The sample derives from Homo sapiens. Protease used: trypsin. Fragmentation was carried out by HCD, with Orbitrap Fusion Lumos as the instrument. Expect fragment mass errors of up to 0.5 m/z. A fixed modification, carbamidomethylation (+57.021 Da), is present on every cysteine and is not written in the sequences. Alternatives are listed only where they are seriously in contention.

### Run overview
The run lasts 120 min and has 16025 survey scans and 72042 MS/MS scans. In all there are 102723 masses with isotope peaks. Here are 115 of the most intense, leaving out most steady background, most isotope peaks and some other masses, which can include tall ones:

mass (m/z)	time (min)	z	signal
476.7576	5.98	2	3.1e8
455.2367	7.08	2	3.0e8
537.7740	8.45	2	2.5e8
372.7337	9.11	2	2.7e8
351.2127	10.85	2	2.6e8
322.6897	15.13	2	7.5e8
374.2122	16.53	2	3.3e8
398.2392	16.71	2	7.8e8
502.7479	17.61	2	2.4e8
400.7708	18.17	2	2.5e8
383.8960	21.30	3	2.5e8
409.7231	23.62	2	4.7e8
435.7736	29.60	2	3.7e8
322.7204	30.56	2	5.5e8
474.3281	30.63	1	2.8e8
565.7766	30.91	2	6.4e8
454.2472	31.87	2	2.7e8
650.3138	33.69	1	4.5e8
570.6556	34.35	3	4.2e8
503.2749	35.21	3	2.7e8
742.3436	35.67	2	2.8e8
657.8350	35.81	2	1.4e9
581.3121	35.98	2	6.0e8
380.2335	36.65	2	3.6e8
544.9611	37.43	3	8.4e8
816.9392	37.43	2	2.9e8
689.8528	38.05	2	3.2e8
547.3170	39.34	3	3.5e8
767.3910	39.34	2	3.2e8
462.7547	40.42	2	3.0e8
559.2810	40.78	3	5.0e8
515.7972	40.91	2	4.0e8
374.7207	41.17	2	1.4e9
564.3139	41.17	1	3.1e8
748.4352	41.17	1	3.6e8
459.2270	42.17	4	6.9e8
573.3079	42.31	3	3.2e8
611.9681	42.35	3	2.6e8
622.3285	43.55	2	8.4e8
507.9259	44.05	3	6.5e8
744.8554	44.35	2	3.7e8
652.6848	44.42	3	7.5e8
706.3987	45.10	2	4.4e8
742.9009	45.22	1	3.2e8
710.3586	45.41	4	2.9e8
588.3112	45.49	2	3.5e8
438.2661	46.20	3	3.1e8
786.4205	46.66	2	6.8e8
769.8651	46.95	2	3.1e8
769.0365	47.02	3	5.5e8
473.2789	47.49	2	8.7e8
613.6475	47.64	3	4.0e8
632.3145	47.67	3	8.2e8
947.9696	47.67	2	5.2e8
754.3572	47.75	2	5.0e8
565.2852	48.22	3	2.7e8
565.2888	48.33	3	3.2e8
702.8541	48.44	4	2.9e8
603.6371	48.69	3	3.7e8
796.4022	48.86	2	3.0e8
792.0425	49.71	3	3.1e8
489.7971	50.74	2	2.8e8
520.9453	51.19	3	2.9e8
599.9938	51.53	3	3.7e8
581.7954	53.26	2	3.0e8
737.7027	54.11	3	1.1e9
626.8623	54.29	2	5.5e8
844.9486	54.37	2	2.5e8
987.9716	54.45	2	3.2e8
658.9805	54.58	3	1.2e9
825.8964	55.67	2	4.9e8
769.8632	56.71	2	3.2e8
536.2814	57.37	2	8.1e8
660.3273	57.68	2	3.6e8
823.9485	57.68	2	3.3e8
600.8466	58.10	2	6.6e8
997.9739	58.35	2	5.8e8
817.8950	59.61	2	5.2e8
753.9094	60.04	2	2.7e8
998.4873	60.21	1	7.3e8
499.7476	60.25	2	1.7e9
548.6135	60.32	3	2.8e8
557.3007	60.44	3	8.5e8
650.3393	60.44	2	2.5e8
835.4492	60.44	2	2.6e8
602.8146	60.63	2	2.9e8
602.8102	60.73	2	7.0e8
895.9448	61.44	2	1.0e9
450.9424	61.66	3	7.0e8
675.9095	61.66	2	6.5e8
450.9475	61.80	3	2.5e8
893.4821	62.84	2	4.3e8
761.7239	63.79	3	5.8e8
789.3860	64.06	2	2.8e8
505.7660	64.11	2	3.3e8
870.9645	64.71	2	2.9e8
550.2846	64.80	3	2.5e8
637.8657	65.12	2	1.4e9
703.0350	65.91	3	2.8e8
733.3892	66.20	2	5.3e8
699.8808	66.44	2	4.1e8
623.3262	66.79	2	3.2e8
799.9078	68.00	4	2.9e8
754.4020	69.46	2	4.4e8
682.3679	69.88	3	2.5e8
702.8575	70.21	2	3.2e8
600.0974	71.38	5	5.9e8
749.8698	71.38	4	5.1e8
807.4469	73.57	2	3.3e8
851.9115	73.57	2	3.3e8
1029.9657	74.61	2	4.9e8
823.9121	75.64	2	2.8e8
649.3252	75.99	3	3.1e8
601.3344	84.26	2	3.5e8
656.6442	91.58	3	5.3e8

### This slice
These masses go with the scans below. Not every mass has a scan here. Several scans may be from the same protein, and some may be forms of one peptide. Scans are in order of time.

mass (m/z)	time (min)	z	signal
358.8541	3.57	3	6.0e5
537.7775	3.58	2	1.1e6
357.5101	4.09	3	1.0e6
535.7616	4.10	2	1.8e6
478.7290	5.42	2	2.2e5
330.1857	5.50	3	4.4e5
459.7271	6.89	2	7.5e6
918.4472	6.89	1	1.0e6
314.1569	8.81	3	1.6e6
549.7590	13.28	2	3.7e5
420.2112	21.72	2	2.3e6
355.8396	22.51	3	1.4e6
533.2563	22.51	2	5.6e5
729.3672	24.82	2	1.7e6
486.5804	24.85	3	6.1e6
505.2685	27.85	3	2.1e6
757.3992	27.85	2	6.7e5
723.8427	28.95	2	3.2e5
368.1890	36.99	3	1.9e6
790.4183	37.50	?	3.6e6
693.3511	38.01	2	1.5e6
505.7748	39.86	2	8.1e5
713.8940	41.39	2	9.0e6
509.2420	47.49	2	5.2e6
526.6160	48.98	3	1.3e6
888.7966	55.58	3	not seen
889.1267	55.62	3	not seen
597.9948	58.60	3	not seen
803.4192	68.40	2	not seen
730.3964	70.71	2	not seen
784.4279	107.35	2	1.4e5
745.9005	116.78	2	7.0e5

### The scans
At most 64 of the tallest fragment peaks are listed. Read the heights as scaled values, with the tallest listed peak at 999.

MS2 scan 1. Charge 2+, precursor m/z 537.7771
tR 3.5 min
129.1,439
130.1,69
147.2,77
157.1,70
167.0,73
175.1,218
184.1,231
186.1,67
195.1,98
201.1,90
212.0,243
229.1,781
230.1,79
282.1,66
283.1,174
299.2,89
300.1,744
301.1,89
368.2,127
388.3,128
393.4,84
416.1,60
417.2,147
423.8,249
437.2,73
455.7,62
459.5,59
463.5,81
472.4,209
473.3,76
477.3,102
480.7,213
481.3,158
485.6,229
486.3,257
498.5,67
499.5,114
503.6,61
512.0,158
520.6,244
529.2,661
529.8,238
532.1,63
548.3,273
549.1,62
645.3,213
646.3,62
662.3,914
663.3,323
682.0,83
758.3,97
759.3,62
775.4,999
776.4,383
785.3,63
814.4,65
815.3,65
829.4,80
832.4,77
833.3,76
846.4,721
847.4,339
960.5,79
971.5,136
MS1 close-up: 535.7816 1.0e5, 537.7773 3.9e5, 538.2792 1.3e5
Identified fragments:
175.1,y1
417.2,y3
548.3,y4
662.3,y5
775.4,y6
388.3,y6 2+
846.4,y7
423.8,y7 2+
960.5,y8
480.7,y8 2+
229.1,b2
300.1,b3
157.1,y1-H2O
645.3,y5-NH3
829.4,y7-NH3
212.0,b2-NH3
282.1,b3-H2O
283.1,b3-NH3
201.1,a2
549.1,y4 isotope
646.3,y5-NH3 isotope
663.3,y5 isotope
776.4,y6 isotope
847.4,y7 isotope
Likeliest peptide: NNALNMNKR [secure]
From: Nebulin (NEB, P20929)

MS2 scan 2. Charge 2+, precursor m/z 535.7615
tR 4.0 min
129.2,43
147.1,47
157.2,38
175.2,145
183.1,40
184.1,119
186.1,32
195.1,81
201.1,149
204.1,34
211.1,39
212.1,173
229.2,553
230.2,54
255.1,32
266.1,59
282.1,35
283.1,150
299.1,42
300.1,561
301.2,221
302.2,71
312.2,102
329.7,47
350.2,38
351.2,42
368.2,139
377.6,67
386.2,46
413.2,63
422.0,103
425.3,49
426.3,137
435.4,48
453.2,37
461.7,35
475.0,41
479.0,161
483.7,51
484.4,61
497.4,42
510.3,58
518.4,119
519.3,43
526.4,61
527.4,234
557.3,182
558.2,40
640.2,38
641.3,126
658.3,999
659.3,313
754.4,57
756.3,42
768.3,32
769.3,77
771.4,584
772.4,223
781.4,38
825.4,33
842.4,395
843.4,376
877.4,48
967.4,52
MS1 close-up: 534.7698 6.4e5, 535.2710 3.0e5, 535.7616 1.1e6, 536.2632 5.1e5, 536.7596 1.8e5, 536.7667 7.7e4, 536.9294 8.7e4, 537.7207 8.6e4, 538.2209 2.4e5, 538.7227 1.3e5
Identified fragments:
175.2,y1
312.2,y2
426.3,y3
557.3,y4
658.3,y5
329.7,y5 2+
771.4,y6
386.2,y6 2+
842.4,y7
422.0,y7 2+
479.0,y8 2+
229.2,b2
300.1,b3
413.2,b4
157.2,y1-H2O
640.2,y5-H2O
641.3,y5-NH3
754.4,y6-NH3
825.4,y7-NH3
211.1,b2-H2O
212.1,b2-NH3
282.1,b3-H2O
283.1,b3-NH3
201.1,a2
558.2,y4 isotope
659.3,y5 isotope
772.4,y6 isotope
Likeliest peptide: NNAITMNHR [secure]
From: Nebulin (NEB, P20929)

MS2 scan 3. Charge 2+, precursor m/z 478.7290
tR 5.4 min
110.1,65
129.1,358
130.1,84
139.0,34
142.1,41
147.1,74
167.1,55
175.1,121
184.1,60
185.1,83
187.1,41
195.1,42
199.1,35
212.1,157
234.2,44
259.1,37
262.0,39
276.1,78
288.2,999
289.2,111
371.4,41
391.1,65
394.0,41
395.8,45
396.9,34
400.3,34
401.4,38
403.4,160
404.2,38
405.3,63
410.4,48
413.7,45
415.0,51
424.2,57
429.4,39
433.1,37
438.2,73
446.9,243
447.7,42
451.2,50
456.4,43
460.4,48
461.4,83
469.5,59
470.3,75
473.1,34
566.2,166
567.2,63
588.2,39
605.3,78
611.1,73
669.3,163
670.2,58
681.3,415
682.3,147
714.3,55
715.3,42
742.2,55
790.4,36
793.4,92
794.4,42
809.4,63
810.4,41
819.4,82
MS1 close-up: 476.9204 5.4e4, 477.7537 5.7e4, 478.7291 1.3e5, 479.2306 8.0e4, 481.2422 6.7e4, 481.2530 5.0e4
Identified fragments:
175.1,y1
288.2,y2
566.2,y4
681.3,y5
809.4,y6
276.1,b2
391.1,b3
669.3,b5
259.1,b2-NH3
567.2,y4 isotope
670.2,b5 isotope
682.3,y5 isotope
810.4,y6 isotope
Likeliest peptide: M[+15.9949]KDYDLR [secure]
From: Nebulin (NEB, P20929)

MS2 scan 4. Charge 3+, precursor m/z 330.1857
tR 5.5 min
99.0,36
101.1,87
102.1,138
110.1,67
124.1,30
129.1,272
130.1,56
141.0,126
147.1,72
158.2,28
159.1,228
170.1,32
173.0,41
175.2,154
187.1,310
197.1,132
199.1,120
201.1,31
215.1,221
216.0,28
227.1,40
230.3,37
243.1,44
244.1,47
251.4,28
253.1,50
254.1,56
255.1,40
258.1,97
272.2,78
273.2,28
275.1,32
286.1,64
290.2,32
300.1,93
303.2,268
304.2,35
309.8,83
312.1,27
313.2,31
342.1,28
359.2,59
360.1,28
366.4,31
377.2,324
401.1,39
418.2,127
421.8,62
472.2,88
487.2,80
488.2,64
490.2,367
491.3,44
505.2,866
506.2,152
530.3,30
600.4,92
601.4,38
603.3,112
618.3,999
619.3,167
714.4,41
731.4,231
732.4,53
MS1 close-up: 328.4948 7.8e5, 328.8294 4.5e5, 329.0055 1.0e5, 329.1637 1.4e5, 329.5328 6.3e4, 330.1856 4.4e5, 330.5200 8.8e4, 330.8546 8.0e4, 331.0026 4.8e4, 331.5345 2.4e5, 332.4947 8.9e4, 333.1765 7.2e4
Identified fragments:
147.1,y1
303.2,y2
418.2,y3
505.2,y4
253.1,y4 2+
618.3,y5
309.8,y5 2+
731.4,y6
366.4,y6 2+
258.1,b3
487.2,y4-H2O
600.4,y5-H2O
101.1,a2
129.1,b2 or y1-H2O
506.2,y4 isotope
601.4,y5-H2O isotope
619.3,y5 isotope
732.4,y6 isotope
Likeliest peptide: AGEILSDRK [secure]
From: Nebulin (NEB, P20929)

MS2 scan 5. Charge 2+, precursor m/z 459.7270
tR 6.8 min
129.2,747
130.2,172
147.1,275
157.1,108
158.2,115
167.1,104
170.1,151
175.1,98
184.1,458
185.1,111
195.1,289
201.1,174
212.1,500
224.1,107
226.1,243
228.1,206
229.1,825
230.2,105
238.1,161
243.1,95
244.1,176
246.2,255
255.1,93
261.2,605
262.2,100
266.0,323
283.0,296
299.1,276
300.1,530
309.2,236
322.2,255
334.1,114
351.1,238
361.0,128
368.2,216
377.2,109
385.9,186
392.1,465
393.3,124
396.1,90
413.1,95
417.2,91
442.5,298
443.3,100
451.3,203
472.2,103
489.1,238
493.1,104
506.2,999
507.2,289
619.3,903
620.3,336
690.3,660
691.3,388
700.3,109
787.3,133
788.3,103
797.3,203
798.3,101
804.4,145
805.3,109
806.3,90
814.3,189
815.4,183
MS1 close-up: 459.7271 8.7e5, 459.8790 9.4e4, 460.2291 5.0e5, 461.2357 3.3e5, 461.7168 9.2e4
Compared with scan 1, this peptide measures about 156.10 Da lighter. Recurring here: scan 1's b2 and b3. Moved by the same mass: scan 1's y3 to 261.2 (y2 here), y4 to 392.1 (y3 here), y5 to 506.2 (y4 here), y6 to 619.3 (y5 here), y7 to 690.3 (y6 here).
Identified fragments:
147.1,y1
261.2,y2
392.1,y3
506.2,y4
619.3,y5
690.3,y6
804.4,y7
229.1,b2
300.1,b3
413.1,b4
129.2,y1-H2O
243.1,y2-H2O
244.1,y2-NH3
212.1,b2-NH3
283.0,b3-NH3
201.1,a2
393.3,y3 isotope
507.2,y4 isotope
620.3,y5 isotope
691.3,y6 isotope
Likeliest peptide: NNALNMNK [secure]
From: Nebulin (NEB, P20929)

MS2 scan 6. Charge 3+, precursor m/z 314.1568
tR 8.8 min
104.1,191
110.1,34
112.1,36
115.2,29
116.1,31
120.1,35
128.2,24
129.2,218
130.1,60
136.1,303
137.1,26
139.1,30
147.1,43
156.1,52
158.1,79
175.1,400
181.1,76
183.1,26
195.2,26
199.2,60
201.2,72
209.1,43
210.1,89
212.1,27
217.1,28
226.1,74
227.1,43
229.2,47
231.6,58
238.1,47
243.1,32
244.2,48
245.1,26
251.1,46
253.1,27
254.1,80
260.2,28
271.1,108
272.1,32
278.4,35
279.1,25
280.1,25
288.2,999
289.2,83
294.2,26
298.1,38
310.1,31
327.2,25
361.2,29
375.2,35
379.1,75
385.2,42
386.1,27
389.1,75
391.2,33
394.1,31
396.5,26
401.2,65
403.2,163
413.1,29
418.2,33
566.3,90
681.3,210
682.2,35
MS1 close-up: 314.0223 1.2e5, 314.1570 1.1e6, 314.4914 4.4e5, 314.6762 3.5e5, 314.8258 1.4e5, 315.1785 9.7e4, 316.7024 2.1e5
Compared with scan 3, this peptide measures about 15.99 Da lighter. The peaks in common include that scan's y1, y2, y4 and y5. Shifted by that mass: that scan's b2 to 260.2, b3 to 375.2.
Identified fragments:
175.1,y1
288.2,y2
403.2,y3
566.3,y4
681.3,y5
260.2,b2
375.2,b3
271.1,y2-NH3
385.2,y3-H2O
243.1,b2-NH3
104.1,Imm-M
136.1,Imm-Y
682.2,y5 isotope
Likeliest peptide: MKDYDLR [probable]
From: Nebulin (NEB, P20929)

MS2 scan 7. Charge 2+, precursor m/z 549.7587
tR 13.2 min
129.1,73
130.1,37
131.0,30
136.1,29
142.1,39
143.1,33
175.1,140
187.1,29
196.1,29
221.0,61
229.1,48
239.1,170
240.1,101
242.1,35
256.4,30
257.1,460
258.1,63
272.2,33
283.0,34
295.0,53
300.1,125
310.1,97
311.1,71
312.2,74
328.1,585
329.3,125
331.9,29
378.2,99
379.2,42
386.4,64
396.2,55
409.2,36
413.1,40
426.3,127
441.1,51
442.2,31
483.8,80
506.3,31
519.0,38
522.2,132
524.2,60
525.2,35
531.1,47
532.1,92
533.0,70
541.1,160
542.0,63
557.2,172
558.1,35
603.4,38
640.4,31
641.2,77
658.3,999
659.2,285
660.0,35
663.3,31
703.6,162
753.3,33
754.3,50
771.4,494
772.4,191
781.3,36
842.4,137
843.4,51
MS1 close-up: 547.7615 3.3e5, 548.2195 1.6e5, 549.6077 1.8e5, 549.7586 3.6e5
Against scan 2, the neutral mass is about 27.99 Da heavier. The peaks in common include that scan's y1, y2, y3, y4, y5, y6 and y7. Moved by the same mass: scan 2's b2 to 257.1, b3 to 328.1, b4 to 441.1.
Identified fragments:
175.1,y1
312.2,y2
426.3,y3
557.2,y4
658.3,y5
771.4,y6
842.4,y7
257.1,b2
328.1,b3
441.1,b4
409.2,y3-NH3
640.4,y5-H2O
641.2,y5-NH3
753.3,y6-H2O
239.1,b2-H2O
310.1,b3-H2O
524.2,b5-H2O
229.1,a2
300.1,a3
558.1,y4 isotope
659.2,y5 isotope
772.4,y6 isotope
843.4,y7 isotope
Likeliest peptide: [+27.9949]-NNAITMNHR [probable]
From: Nebulin (NEB, P20929)

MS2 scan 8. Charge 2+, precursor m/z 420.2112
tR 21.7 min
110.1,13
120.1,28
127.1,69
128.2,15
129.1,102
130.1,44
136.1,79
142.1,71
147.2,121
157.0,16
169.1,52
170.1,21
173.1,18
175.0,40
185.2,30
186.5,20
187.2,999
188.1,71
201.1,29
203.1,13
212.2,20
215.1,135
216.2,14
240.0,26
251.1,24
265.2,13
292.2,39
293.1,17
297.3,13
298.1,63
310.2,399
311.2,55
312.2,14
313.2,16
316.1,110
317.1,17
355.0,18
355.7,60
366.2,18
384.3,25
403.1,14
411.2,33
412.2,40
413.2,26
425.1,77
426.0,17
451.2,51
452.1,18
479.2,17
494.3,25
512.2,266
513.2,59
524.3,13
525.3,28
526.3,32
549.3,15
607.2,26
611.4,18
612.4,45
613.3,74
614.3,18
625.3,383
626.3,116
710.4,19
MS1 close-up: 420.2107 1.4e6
Identified fragments:
147.2,y1
310.2,y2
425.1,y3
512.2,y4
625.3,y5
215.1,b2
129.1,y1-H2O
292.2,y2-H2O
494.3,y4-H2O
607.2,y5-H2O
187.2,a2
411.2,prec-H2O 2+
136.1,Imm-Y
426.0,y3 isotope
513.2,y4 isotope
626.3,y5 isotope
Likeliest peptide: DVISDYK [secure]
From: Nebulin (NEB, P20929)

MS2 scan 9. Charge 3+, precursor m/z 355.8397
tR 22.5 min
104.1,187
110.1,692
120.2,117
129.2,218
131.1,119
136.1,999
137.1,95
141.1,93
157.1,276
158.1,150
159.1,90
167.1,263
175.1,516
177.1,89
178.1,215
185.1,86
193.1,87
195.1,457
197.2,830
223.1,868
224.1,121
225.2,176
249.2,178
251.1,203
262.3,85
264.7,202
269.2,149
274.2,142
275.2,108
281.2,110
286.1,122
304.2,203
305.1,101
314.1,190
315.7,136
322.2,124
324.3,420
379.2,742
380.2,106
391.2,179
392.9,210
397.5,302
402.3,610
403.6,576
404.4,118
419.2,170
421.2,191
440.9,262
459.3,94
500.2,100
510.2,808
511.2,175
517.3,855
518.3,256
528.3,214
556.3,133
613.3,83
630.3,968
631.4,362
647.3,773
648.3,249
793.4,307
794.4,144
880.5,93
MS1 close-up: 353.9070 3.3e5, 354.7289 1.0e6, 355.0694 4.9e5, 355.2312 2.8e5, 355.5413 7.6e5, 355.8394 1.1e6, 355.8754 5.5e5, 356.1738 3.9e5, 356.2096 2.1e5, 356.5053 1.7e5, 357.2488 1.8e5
Identified fragments:
175.1,y1
322.2,y2
379.2,y3
510.2,y4
647.3,y5
324.3,y5 2+
392.9,y6 2+
421.2,y7 2+
225.2,b2
419.2,b4
556.3,b5
157.1,y1-H2O
304.2,y2-H2O
197.2,a2
104.1,Imm-M
110.1,Imm-H
120.2,Imm-F
380.2,y3 isotope
511.2,y4 isotope
648.3,y5 isotope
Likeliest peptide: [-17.0265]-QLGHHMGFR [secure]
From: Nebulin (NEB, P20929)

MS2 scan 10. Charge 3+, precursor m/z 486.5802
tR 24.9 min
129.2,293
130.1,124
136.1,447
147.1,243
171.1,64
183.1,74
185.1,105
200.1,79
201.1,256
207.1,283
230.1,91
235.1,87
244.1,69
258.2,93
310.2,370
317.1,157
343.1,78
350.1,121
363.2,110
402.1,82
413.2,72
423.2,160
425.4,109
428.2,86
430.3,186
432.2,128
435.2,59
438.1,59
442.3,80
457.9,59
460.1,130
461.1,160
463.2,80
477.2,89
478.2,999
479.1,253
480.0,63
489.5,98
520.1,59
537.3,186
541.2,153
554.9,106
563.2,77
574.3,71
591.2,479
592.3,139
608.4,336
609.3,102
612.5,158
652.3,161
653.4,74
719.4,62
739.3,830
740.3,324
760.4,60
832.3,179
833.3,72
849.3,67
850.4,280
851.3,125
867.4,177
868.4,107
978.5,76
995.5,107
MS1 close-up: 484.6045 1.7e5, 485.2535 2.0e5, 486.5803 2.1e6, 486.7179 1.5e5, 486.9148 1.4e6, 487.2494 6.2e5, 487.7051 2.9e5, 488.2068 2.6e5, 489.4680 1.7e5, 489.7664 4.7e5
Identified fragments:
147.1,y1
310.2,y2
423.2,y3
537.3,y4
652.3,y5
739.3,y6
867.4,y7
200.1,b2
363.2,b3
478.2,b4
591.2,b5
719.4,b6
129.2,y1-H2O
849.3,y7-H2O
850.4,y7-NH3
183.1,b2-NH3
460.1,b4-H2O
574.3,b5-NH3
461.1,b8 2+ or b4-NH3
136.1,Imm-Y
479.1,b4 isotope
592.3,b5 isotope
653.4,y5 isotope
740.3,y6 isotope
851.3,y7-NH3 isotope
868.4,y7 isotope
Likeliest peptide: KAYDLQSDNLYK [secure]
From: Nebulin (NEB, P20929)

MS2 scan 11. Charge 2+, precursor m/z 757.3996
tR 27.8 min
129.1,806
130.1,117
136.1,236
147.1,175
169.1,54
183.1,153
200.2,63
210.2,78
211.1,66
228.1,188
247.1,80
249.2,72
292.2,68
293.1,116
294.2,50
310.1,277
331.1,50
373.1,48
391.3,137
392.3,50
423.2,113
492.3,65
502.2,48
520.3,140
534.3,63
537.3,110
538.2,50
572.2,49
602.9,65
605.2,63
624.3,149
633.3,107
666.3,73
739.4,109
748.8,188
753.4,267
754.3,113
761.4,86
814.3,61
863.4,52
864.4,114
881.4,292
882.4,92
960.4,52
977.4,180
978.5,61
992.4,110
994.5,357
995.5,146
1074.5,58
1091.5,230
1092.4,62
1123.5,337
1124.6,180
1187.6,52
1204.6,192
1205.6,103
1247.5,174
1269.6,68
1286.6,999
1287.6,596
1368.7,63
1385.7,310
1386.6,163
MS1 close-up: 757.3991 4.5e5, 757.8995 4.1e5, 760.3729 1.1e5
Identified fragments:
147.1,y1
310.1,y2
423.2,y3
537.3,y4
666.3,y5
753.4,y6
881.4,y7
994.5,y8
1123.5,y9
1286.6,y10
1385.7,y11
228.1,b2
391.3,b3
520.3,b4
633.3,b5
761.4,b6
977.4,b8
1091.5,b9
1204.6,b10
602.9,b10 2+
129.1,y1-H2O
292.2,y2-H2O
293.1,y2-NH3
863.4,y7-H2O
864.4,y7-NH3
1269.6,y10-NH3
1368.7,y11-NH3
210.2,b2-H2O
373.1,b3-H2O
502.2,b4-H2O
960.4,b8-NH3
1074.5,b9-NH3
1187.6,b10-NH3
200.2,a2
492.3,a4
136.1,Imm-Y
392.3,b3 isotope
538.2,y4 isotope
754.3,y6 isotope
882.4,y7 isotope
978.5,b8 isotope
995.5,y8 isotope
1092.4,b9 isotope
1124.6,y9 isotope
1205.6,b10 isotope
1287.6,y10 isotope
1386.6,y11 isotope
Likeliest peptide: KVYELQSENLYK [secure]
From: Nebulin (NEB, P20929)

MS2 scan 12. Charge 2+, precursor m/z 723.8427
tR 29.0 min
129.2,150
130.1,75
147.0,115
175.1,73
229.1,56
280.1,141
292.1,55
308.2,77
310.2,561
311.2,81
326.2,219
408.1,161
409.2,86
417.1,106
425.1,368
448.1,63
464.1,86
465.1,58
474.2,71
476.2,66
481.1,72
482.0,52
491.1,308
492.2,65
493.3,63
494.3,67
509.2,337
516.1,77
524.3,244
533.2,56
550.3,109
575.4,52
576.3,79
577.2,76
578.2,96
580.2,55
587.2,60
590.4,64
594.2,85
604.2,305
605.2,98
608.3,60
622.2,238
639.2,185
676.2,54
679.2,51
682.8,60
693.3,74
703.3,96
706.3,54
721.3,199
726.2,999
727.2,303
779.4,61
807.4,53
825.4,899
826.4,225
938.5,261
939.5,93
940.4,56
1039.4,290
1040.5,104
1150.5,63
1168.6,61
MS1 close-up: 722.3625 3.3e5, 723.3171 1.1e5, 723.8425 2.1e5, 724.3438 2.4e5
Identified fragments: -
Likeliest peptide: no confident match

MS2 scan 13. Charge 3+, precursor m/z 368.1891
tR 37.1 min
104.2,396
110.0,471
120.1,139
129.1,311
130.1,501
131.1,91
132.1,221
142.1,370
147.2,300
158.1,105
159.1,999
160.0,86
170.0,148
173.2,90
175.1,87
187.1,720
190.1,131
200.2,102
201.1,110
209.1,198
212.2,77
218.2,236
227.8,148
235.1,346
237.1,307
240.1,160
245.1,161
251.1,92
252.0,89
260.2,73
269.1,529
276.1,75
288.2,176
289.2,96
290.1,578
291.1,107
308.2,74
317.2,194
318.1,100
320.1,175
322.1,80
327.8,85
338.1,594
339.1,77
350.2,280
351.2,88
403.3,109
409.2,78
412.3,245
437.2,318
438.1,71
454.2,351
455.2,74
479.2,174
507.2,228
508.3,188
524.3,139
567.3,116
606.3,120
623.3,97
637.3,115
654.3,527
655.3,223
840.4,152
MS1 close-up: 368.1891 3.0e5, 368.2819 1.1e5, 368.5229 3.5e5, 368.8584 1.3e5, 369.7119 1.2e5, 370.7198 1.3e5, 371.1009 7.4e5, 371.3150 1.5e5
Identified fragments:
147.2,y1
218.2,y2
317.2,y3
454.2,y4
227.8,y4 2+
567.3,y5
190.1,y5 3+
654.3,y6
327.8,y6 2+
840.4,y7
479.2,b8 2+
129.1,y1-H2O
130.1,y1-NH3
200.2,y2-H2O
201.1,y2-NH3
637.3,y6-NH3
245.1,b2-H2O
235.1,a2
110.0,Imm-H
159.1,Imm-W
455.2,y4 isotope
655.3,y6 isotope
Likeliest peptide: MMWSIHVAK [secure]
From: Nebulin (NEB, P20929)

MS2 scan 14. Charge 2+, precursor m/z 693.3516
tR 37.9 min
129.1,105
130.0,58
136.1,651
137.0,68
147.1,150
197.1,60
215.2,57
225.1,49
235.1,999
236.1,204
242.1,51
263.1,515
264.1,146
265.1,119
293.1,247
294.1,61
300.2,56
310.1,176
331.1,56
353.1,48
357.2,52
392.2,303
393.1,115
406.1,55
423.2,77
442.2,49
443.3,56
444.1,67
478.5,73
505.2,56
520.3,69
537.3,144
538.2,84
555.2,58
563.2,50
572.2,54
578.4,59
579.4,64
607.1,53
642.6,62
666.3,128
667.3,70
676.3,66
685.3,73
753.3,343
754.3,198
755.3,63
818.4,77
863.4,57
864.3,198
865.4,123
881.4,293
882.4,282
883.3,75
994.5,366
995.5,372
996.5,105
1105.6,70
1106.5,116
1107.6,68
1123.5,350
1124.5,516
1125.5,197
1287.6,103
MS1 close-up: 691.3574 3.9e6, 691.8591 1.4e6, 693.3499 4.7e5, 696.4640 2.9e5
Compared with scan 11, the neutral mass is about 128.10 Da lighter. The peaks in common include that scan's y2, y3, y4, y5, y6, y7, y8 and y9. Moved by the same mass: scan 11's b3 to 263.1 (b2 here), b4 to 392.2 (b3 here), b5 to 505.2 (b4 here).
Identified fragments:
147.1,y1
310.1,y2
423.2,y3
537.3,y4
666.3,y5
753.3,y6
881.4,y7
994.5,y8
1123.5,y9
263.1,b2
392.2,b3
505.2,b4
129.1,y1-H2O
293.1,y2-NH3
406.1,y3-NH3
520.3,y4-NH3
863.4,y7-H2O
864.3,y7-NH3
1105.6,y9-H2O
1106.5,y9-NH3
235.1,a2
136.1,Imm-Y
393.1,b3 isotope
667.3,y5 isotope
754.3,y6 isotope
865.4,y7-NH3 isotope
1107.6,y9-NH3 isotope
Likeliest peptide: VYELQSENLYK [secure]
From: Nebulin (NEB, P20929)

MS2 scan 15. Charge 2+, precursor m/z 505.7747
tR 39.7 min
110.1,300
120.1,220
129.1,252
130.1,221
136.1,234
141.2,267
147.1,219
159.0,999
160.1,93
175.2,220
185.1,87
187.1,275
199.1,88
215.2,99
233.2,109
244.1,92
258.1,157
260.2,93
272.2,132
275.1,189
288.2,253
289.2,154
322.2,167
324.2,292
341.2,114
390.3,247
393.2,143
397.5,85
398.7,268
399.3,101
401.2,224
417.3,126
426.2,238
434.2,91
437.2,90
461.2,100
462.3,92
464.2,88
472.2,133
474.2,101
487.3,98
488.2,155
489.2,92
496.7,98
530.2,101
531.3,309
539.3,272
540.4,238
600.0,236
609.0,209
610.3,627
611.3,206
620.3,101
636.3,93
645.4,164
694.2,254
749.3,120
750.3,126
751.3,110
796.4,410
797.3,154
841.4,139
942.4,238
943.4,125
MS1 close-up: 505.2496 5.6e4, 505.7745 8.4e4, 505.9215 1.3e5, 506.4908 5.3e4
Identified fragments:
147.1,y1
426.2,y4
539.3,y5
610.3,y6
796.4,y7
398.7,y7 2+
215.2,b2
401.2,b3
472.2,b4
129.1,y1-H2O
272.2,y3-NH3
187.1,a2
496.7,prec-H2O 2+
110.1,Imm-H
159.0,Imm-W
611.3,y6 isotope
797.3,y7 isotope
Likeliest peptide: [+27.9949]-SVWAIHAAK [favoured] or S[+27.9949]VWAIHAAK [outside chance]
The peaks do not settle the modification site.
From: Nebulin (NEB, P20929), if the peptide is right

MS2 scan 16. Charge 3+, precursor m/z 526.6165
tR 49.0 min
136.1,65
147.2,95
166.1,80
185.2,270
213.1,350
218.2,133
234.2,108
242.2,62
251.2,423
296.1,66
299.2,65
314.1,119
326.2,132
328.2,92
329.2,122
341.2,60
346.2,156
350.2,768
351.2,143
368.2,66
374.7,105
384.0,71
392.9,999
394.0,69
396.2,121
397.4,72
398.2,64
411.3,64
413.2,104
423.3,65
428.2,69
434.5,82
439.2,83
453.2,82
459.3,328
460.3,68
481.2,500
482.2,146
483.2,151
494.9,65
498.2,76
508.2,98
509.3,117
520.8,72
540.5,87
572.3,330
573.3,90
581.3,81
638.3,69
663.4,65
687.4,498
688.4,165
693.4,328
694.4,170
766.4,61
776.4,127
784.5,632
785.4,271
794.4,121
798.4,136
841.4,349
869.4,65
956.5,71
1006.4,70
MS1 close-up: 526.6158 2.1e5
Identified fragments:
147.2,y1
218.2,y2
346.2,y3
459.3,y4
572.3,y5
687.4,y6
784.5,y7
392.9,y7 2+
251.2,b2
350.2,b3
481.2,b4
693.4,b6
794.4,b7
1006.4,b9
328.2,y3-H2O
329.2,y3-NH3
540.5,y10-H2O 2+
776.4,b7-H2O
494.9,b9-H2O 2+
453.2,a4
520.8,prec-H2O 3+
351.2,b3 isotope
460.3,y4 isotope
482.2,b4 isotope
573.3,y5 isotope
688.4,y6 isotope
694.4,b6 isotope
785.4,y7 isotope
Likeliest peptide: IHVMPDTPDILQAK [secure]
From: Nebulin (NEB, P20929)

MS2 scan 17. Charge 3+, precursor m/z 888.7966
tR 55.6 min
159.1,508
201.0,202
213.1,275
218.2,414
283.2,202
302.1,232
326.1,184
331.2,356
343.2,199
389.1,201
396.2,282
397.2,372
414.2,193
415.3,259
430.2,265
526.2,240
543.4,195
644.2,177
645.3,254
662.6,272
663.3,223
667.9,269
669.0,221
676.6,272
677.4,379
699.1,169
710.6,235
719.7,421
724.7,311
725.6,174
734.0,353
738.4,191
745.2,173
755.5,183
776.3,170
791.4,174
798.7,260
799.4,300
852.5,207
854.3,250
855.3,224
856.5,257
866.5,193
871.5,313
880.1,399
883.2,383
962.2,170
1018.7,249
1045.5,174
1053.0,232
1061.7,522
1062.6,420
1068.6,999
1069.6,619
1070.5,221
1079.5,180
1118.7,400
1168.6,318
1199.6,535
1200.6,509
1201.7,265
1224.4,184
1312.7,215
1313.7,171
Identified fragments:
218.2,y2
331.2,y3
430.2,y4
543.4,y5
755.5,y7
856.5,y8
1068.6,y10
1199.6,y11
1312.7,y12
201.0,b2
745.2,b6
676.6,b11 2+
798.7,b13 2+
1061.7,b18 2+
1224.4,b21 2+
738.4,y7-NH3
667.9,b11-H2O 2+
883.2,prec-H2O 3+
159.1,Imm-W
1069.6,y10 isotope
1200.6,y11 isotope
1313.7,y12 isotope
Likeliest peptide: EAWDKDKTQIHIMPDTPDIVLAK [secure]
From: Nebulin (NEB, P20929)

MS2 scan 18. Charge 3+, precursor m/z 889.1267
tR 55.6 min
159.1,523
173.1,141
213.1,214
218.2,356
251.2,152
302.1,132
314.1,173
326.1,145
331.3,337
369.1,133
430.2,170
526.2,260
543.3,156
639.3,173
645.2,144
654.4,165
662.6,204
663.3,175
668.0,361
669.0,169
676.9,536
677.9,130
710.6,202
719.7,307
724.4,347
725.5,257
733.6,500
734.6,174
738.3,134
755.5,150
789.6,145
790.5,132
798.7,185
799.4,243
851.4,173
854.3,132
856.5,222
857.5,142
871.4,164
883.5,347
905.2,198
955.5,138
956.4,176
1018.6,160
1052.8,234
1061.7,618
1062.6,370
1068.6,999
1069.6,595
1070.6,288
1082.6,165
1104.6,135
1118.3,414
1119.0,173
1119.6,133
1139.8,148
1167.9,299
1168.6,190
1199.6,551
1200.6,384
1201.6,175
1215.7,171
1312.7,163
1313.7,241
Identified fragments:
218.2,y2
331.3,y3
430.2,y4
755.5,y7
856.5,y8
1068.6,y10
1199.6,y11
1312.7,y12
1139.8,y20 2+
676.9,b11 2+
733.6,b12 2+
799.4,b13 2+
905.2,b15 2+
955.5,b16 2+
1061.7,b18 2+
1118.3,b19 2+
1167.9,b20 2+
956.4,b8-H2O
668.0,b11-H2O 2+
724.4,b12-H2O 2+
173.1,a2
159.1,Imm-W
857.5,y8 isotope
1069.6,y10 isotope
1200.6,y11 isotope
Likeliest peptide: EAWDKDKTQIHIMPDTPDIVLAK selected as M+1 [probable]
From: Nebulin (NEB, P20929)

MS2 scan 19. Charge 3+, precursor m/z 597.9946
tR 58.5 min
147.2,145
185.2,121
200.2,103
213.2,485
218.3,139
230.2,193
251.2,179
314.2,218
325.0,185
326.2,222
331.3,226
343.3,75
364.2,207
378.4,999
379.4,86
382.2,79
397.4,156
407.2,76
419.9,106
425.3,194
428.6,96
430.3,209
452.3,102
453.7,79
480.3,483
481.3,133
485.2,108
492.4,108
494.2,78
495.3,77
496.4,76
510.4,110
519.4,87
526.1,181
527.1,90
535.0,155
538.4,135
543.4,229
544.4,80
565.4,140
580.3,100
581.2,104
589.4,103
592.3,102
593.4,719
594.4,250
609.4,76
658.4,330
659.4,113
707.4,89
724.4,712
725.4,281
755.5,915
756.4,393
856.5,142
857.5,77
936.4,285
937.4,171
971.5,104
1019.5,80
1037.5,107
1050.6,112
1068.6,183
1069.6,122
Relative to scan 17, the neutral mass is about 872.41 Da lighter. Recurring here: scan 17's y2, y3, y4, y5, y7, y8 and y10.
Identified fragments:
147.2,y1
218.3,y2
331.3,y3
430.3,y4
543.4,y5
658.4,y6
755.5,y7
378.4,y7 2+
856.5,y8
971.5,y9
1068.6,y10
535.0,y10 2+
230.2,b2
343.3,b3
480.3,b4
593.4,b5
724.4,b6
936.4,b8
1037.5,b9
519.4,b9 2+
200.2,y2-H2O
419.9,y8-H2O 2+
1050.6,y10-H2O
213.2,b2-NH3
707.4,b6-NH3
1019.5,b9-H2O
510.4,b9-H2O 2+
452.3,a4
565.4,a5
592.3,prec-H2O 3+
481.3,b4 isotope
544.4,y5 isotope
594.4,b5 isotope
659.4,y6 isotope
756.4,y7 isotope
857.5,y8 isotope
937.4,b8 isotope
1069.6,y10 isotope
Likeliest peptide: TQIHIMPDTPDIVLAK [secure]
From: Nebulin (NEB, P20929)

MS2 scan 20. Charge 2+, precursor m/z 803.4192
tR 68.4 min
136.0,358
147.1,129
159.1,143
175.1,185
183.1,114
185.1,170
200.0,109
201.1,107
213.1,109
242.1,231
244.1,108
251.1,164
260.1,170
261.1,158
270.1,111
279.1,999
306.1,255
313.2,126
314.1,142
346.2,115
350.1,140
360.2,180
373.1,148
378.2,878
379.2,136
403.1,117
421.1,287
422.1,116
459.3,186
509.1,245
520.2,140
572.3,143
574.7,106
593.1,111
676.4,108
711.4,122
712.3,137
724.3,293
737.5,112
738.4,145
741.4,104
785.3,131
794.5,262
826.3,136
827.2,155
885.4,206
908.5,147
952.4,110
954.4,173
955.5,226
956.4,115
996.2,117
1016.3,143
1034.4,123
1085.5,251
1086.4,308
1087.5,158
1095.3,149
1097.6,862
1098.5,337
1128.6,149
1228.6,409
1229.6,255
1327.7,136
Relative to scan 16, this peptide measures about 28.00 Da heavier. Recurring here: that scan's y1, y3, y4 and y5. Moved by the same mass: that scan's b2 to 279.1, b3 to 378.2, b4 to 509.1, b9 to 1034.4.
Identified fragments:
147.1,y1
346.2,y3
459.3,y4
572.3,y5
885.4,y8
1097.6,y10
1228.6,y11
1327.7,y12
279.1,b2
378.2,b3
509.1,b4
1034.4,b9
200.0,y2-H2O
360.2,b3-H2O
1016.3,b9-H2O
251.1,a2
350.1,a3
794.5,prec-H2O 2+
379.2,b3 isotope
1098.5,y10 isotope
1229.6,y11 isotope
Likeliest peptide: [+27.9949]-IHVMPDTPDILQAK [probable]
From: Nebulin (NEB, P20929)

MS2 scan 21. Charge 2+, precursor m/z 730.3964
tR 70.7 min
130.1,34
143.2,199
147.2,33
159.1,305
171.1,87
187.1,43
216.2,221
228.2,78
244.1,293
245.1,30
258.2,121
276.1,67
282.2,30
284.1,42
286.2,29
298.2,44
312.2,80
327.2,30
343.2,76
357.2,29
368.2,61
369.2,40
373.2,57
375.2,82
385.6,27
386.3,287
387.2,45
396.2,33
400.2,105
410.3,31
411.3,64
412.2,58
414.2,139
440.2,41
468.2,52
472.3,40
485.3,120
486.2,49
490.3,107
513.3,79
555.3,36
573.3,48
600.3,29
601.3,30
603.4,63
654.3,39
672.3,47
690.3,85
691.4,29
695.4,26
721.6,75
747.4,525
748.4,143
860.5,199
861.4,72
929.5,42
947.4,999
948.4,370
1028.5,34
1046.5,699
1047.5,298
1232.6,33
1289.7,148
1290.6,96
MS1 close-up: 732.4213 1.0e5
Identified fragments:
147.2,y1
276.1,y2
375.2,y3
490.3,y4
603.4,y5
690.3,y6
747.4,y7
860.5,y8
947.4,y9
1046.5,y10
1232.6,y11
1289.7,y12
171.1,b2
228.2,b3
414.2,b4
513.3,b5
600.3,b6
130.1,y1-NH3
258.2,y2-H2O
357.2,y3-H2O
472.3,y4-H2O
672.3,y6-H2O
929.5,y9-H2O
1028.5,y10-H2O
396.2,b4-H2O
695.4,b7-H2O
143.2,a2
386.3,a4
485.3,a5
159.1,Imm-W
691.4,y6 isotope
748.4,y7 isotope
861.4,y8 isotope
948.4,y9 isotope
1047.5,y10 isotope
1290.6,y12 isotope
Likeliest peptide: GIGWVSIGSLDVEK [secure]
From: Nebulin (NEB, P20929)

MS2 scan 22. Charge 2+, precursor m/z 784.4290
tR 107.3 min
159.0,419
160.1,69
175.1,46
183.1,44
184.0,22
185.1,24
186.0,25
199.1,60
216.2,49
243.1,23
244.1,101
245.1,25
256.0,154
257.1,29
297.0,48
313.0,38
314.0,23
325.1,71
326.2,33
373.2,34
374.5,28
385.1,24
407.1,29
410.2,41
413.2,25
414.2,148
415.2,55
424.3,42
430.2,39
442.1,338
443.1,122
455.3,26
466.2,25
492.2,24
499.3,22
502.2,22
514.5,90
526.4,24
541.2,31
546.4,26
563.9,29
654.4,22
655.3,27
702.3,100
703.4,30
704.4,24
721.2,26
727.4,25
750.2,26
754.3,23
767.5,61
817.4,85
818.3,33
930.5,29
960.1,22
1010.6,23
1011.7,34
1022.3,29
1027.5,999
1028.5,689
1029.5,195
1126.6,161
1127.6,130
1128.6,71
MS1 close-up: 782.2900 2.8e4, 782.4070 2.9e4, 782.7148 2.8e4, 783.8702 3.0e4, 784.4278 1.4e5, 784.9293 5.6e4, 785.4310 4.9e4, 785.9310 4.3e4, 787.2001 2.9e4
Identified fragments:
175.1,y1
373.2,y3
502.2,y4
702.3,y6
817.4,y7
930.5,y8
1027.5,y9
514.5,y9 2+
1126.6,y10
563.9,y10 2+
199.1,b2
256.0,b3
442.1,b4
541.2,b5
1010.6,y9-NH3
414.2,a4
159.0,Imm-W
443.1,b4 isotope
703.4,y6 isotope
818.3,y7 isotope
1028.5,y9 isotope
1127.6,y10 isotope
Likeliest peptide: [+27.9949]-GIGWVPIDSLEVVR [probable]
From: Nebulin (NEB, P20929)

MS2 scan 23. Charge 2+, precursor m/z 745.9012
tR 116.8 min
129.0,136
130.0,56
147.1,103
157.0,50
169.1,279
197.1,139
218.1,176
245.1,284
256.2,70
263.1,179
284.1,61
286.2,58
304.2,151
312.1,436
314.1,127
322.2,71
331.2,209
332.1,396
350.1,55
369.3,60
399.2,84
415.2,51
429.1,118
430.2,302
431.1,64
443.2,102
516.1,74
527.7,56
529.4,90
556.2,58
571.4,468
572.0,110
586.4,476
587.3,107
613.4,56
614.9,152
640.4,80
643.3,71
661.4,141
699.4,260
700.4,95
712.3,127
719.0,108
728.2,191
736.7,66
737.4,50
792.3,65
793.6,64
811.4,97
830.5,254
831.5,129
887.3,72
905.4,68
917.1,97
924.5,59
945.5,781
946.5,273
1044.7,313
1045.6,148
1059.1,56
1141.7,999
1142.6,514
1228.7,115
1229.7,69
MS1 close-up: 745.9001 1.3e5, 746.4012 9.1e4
Identified fragments:
147.1,y1
218.1,y2
331.2,y3
430.2,y4
529.4,y5
586.4,y6
699.4,y7
830.5,y8
945.5,y9
1044.7,y10
1141.7,y11
571.4,y11 2+
1228.7,y12
614.9,y12 2+
263.1,b2
350.1,b3
661.4,b6
792.3,b7
905.4,b8
129.0,y1-H2O
314.1,y3-NH3
245.1,b2-H2O
332.1,b3-H2O
429.1,b4-H2O
643.3,b6-H2O
887.3,b8-H2O
322.2,a3
431.1,y4 isotope
587.3,y6 isotope
700.4,y7 isotope
831.5,y8 isotope
946.5,y9 isotope
1045.6,y10 isotope
1142.6,y11 isotope
1229.7,y12 isotope
Likeliest peptide: [+27.9949]-FSSPVDMLGVVLAK [probable] or FS[+27.9949]SPVDMLGVVLAK [outside chance]
The peaks do not settle the modification site.
From: Nebulin (NEB, P20929)

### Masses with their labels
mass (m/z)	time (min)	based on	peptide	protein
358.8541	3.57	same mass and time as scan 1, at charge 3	NNALNMNKR	NEB
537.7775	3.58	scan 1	NNALNMNKR	NEB
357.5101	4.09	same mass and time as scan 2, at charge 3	NNAITMNHR	NEB
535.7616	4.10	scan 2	NNAITMNHR	NEB
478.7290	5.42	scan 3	M[+15.9949]KDYDLR	NEB
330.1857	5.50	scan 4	AGEILSDRK	NEB
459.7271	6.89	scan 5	NNALNMNK	NEB
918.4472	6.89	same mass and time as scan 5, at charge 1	NNALNMNK	NEB
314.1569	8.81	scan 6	MKDYDLR	NEB
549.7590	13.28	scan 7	[+27.9949]-NNAITMNHR	NEB
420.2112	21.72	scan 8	DVISDYK	NEB
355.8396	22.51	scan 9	[-17.0265]-QLGHHMGFR	NEB
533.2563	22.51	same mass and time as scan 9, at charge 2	[-17.0265]-QLGHHMGFR	NEB
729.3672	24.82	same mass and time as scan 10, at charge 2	KAYDLQSDNLYK	NEB
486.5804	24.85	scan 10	KAYDLQSDNLYK	NEB
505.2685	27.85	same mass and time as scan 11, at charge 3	KVYELQSENLYK	NEB
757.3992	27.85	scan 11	KVYELQSENLYK	NEB
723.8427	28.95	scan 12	unlabelled	-
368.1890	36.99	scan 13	MMWSIHVAK	NEB
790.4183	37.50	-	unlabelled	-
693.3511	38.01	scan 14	VYELQSENLYK	NEB
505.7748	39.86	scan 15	[+27.9949]-SVWAIHAAK (uncertain)	NEB, if the peptide is right
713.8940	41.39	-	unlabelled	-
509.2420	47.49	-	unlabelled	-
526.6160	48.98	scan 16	IHVMPDTPDILQAK	NEB
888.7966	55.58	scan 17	EAWDKDKTQIHIMPDTPDIVLAK	NEB
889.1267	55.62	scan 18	EAWDKDKTQIHIMPDTPDIVLAK selected as M+1	NEB
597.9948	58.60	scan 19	TQIHIMPDTPDIVLAK	NEB
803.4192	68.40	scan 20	[+27.9949]-IHVMPDTPDILQAK	NEB
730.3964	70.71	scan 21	GIGWVSIGSLDVEK	NEB
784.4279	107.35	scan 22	[+27.9949]-GIGWVPIDSLEVVR	NEB
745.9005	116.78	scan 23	[+27.9949]-FSSPVDMLGVVLAK (site uncertain)	NEB

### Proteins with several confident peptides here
- Scans 1, 2, 3, 4, 5, 6, 7, 8, 9, 10, 11, 13, 14, 16, 17, 18, 19, 20, 21, 22 and 23: 17 peptides of Nebulin (NEB, P20929). These scans cover residues 2248-2261, 2357-2370, 2402-2413, 2482-2504, 2713-2721, 2907-2920, 3199-3207, 3273-3279, 3617-3628, 3636-3649, 3789-3797, 3896-3904, 3982-3988 and 4259-4267 of its 8525 residues. Scan 15 may belong here too.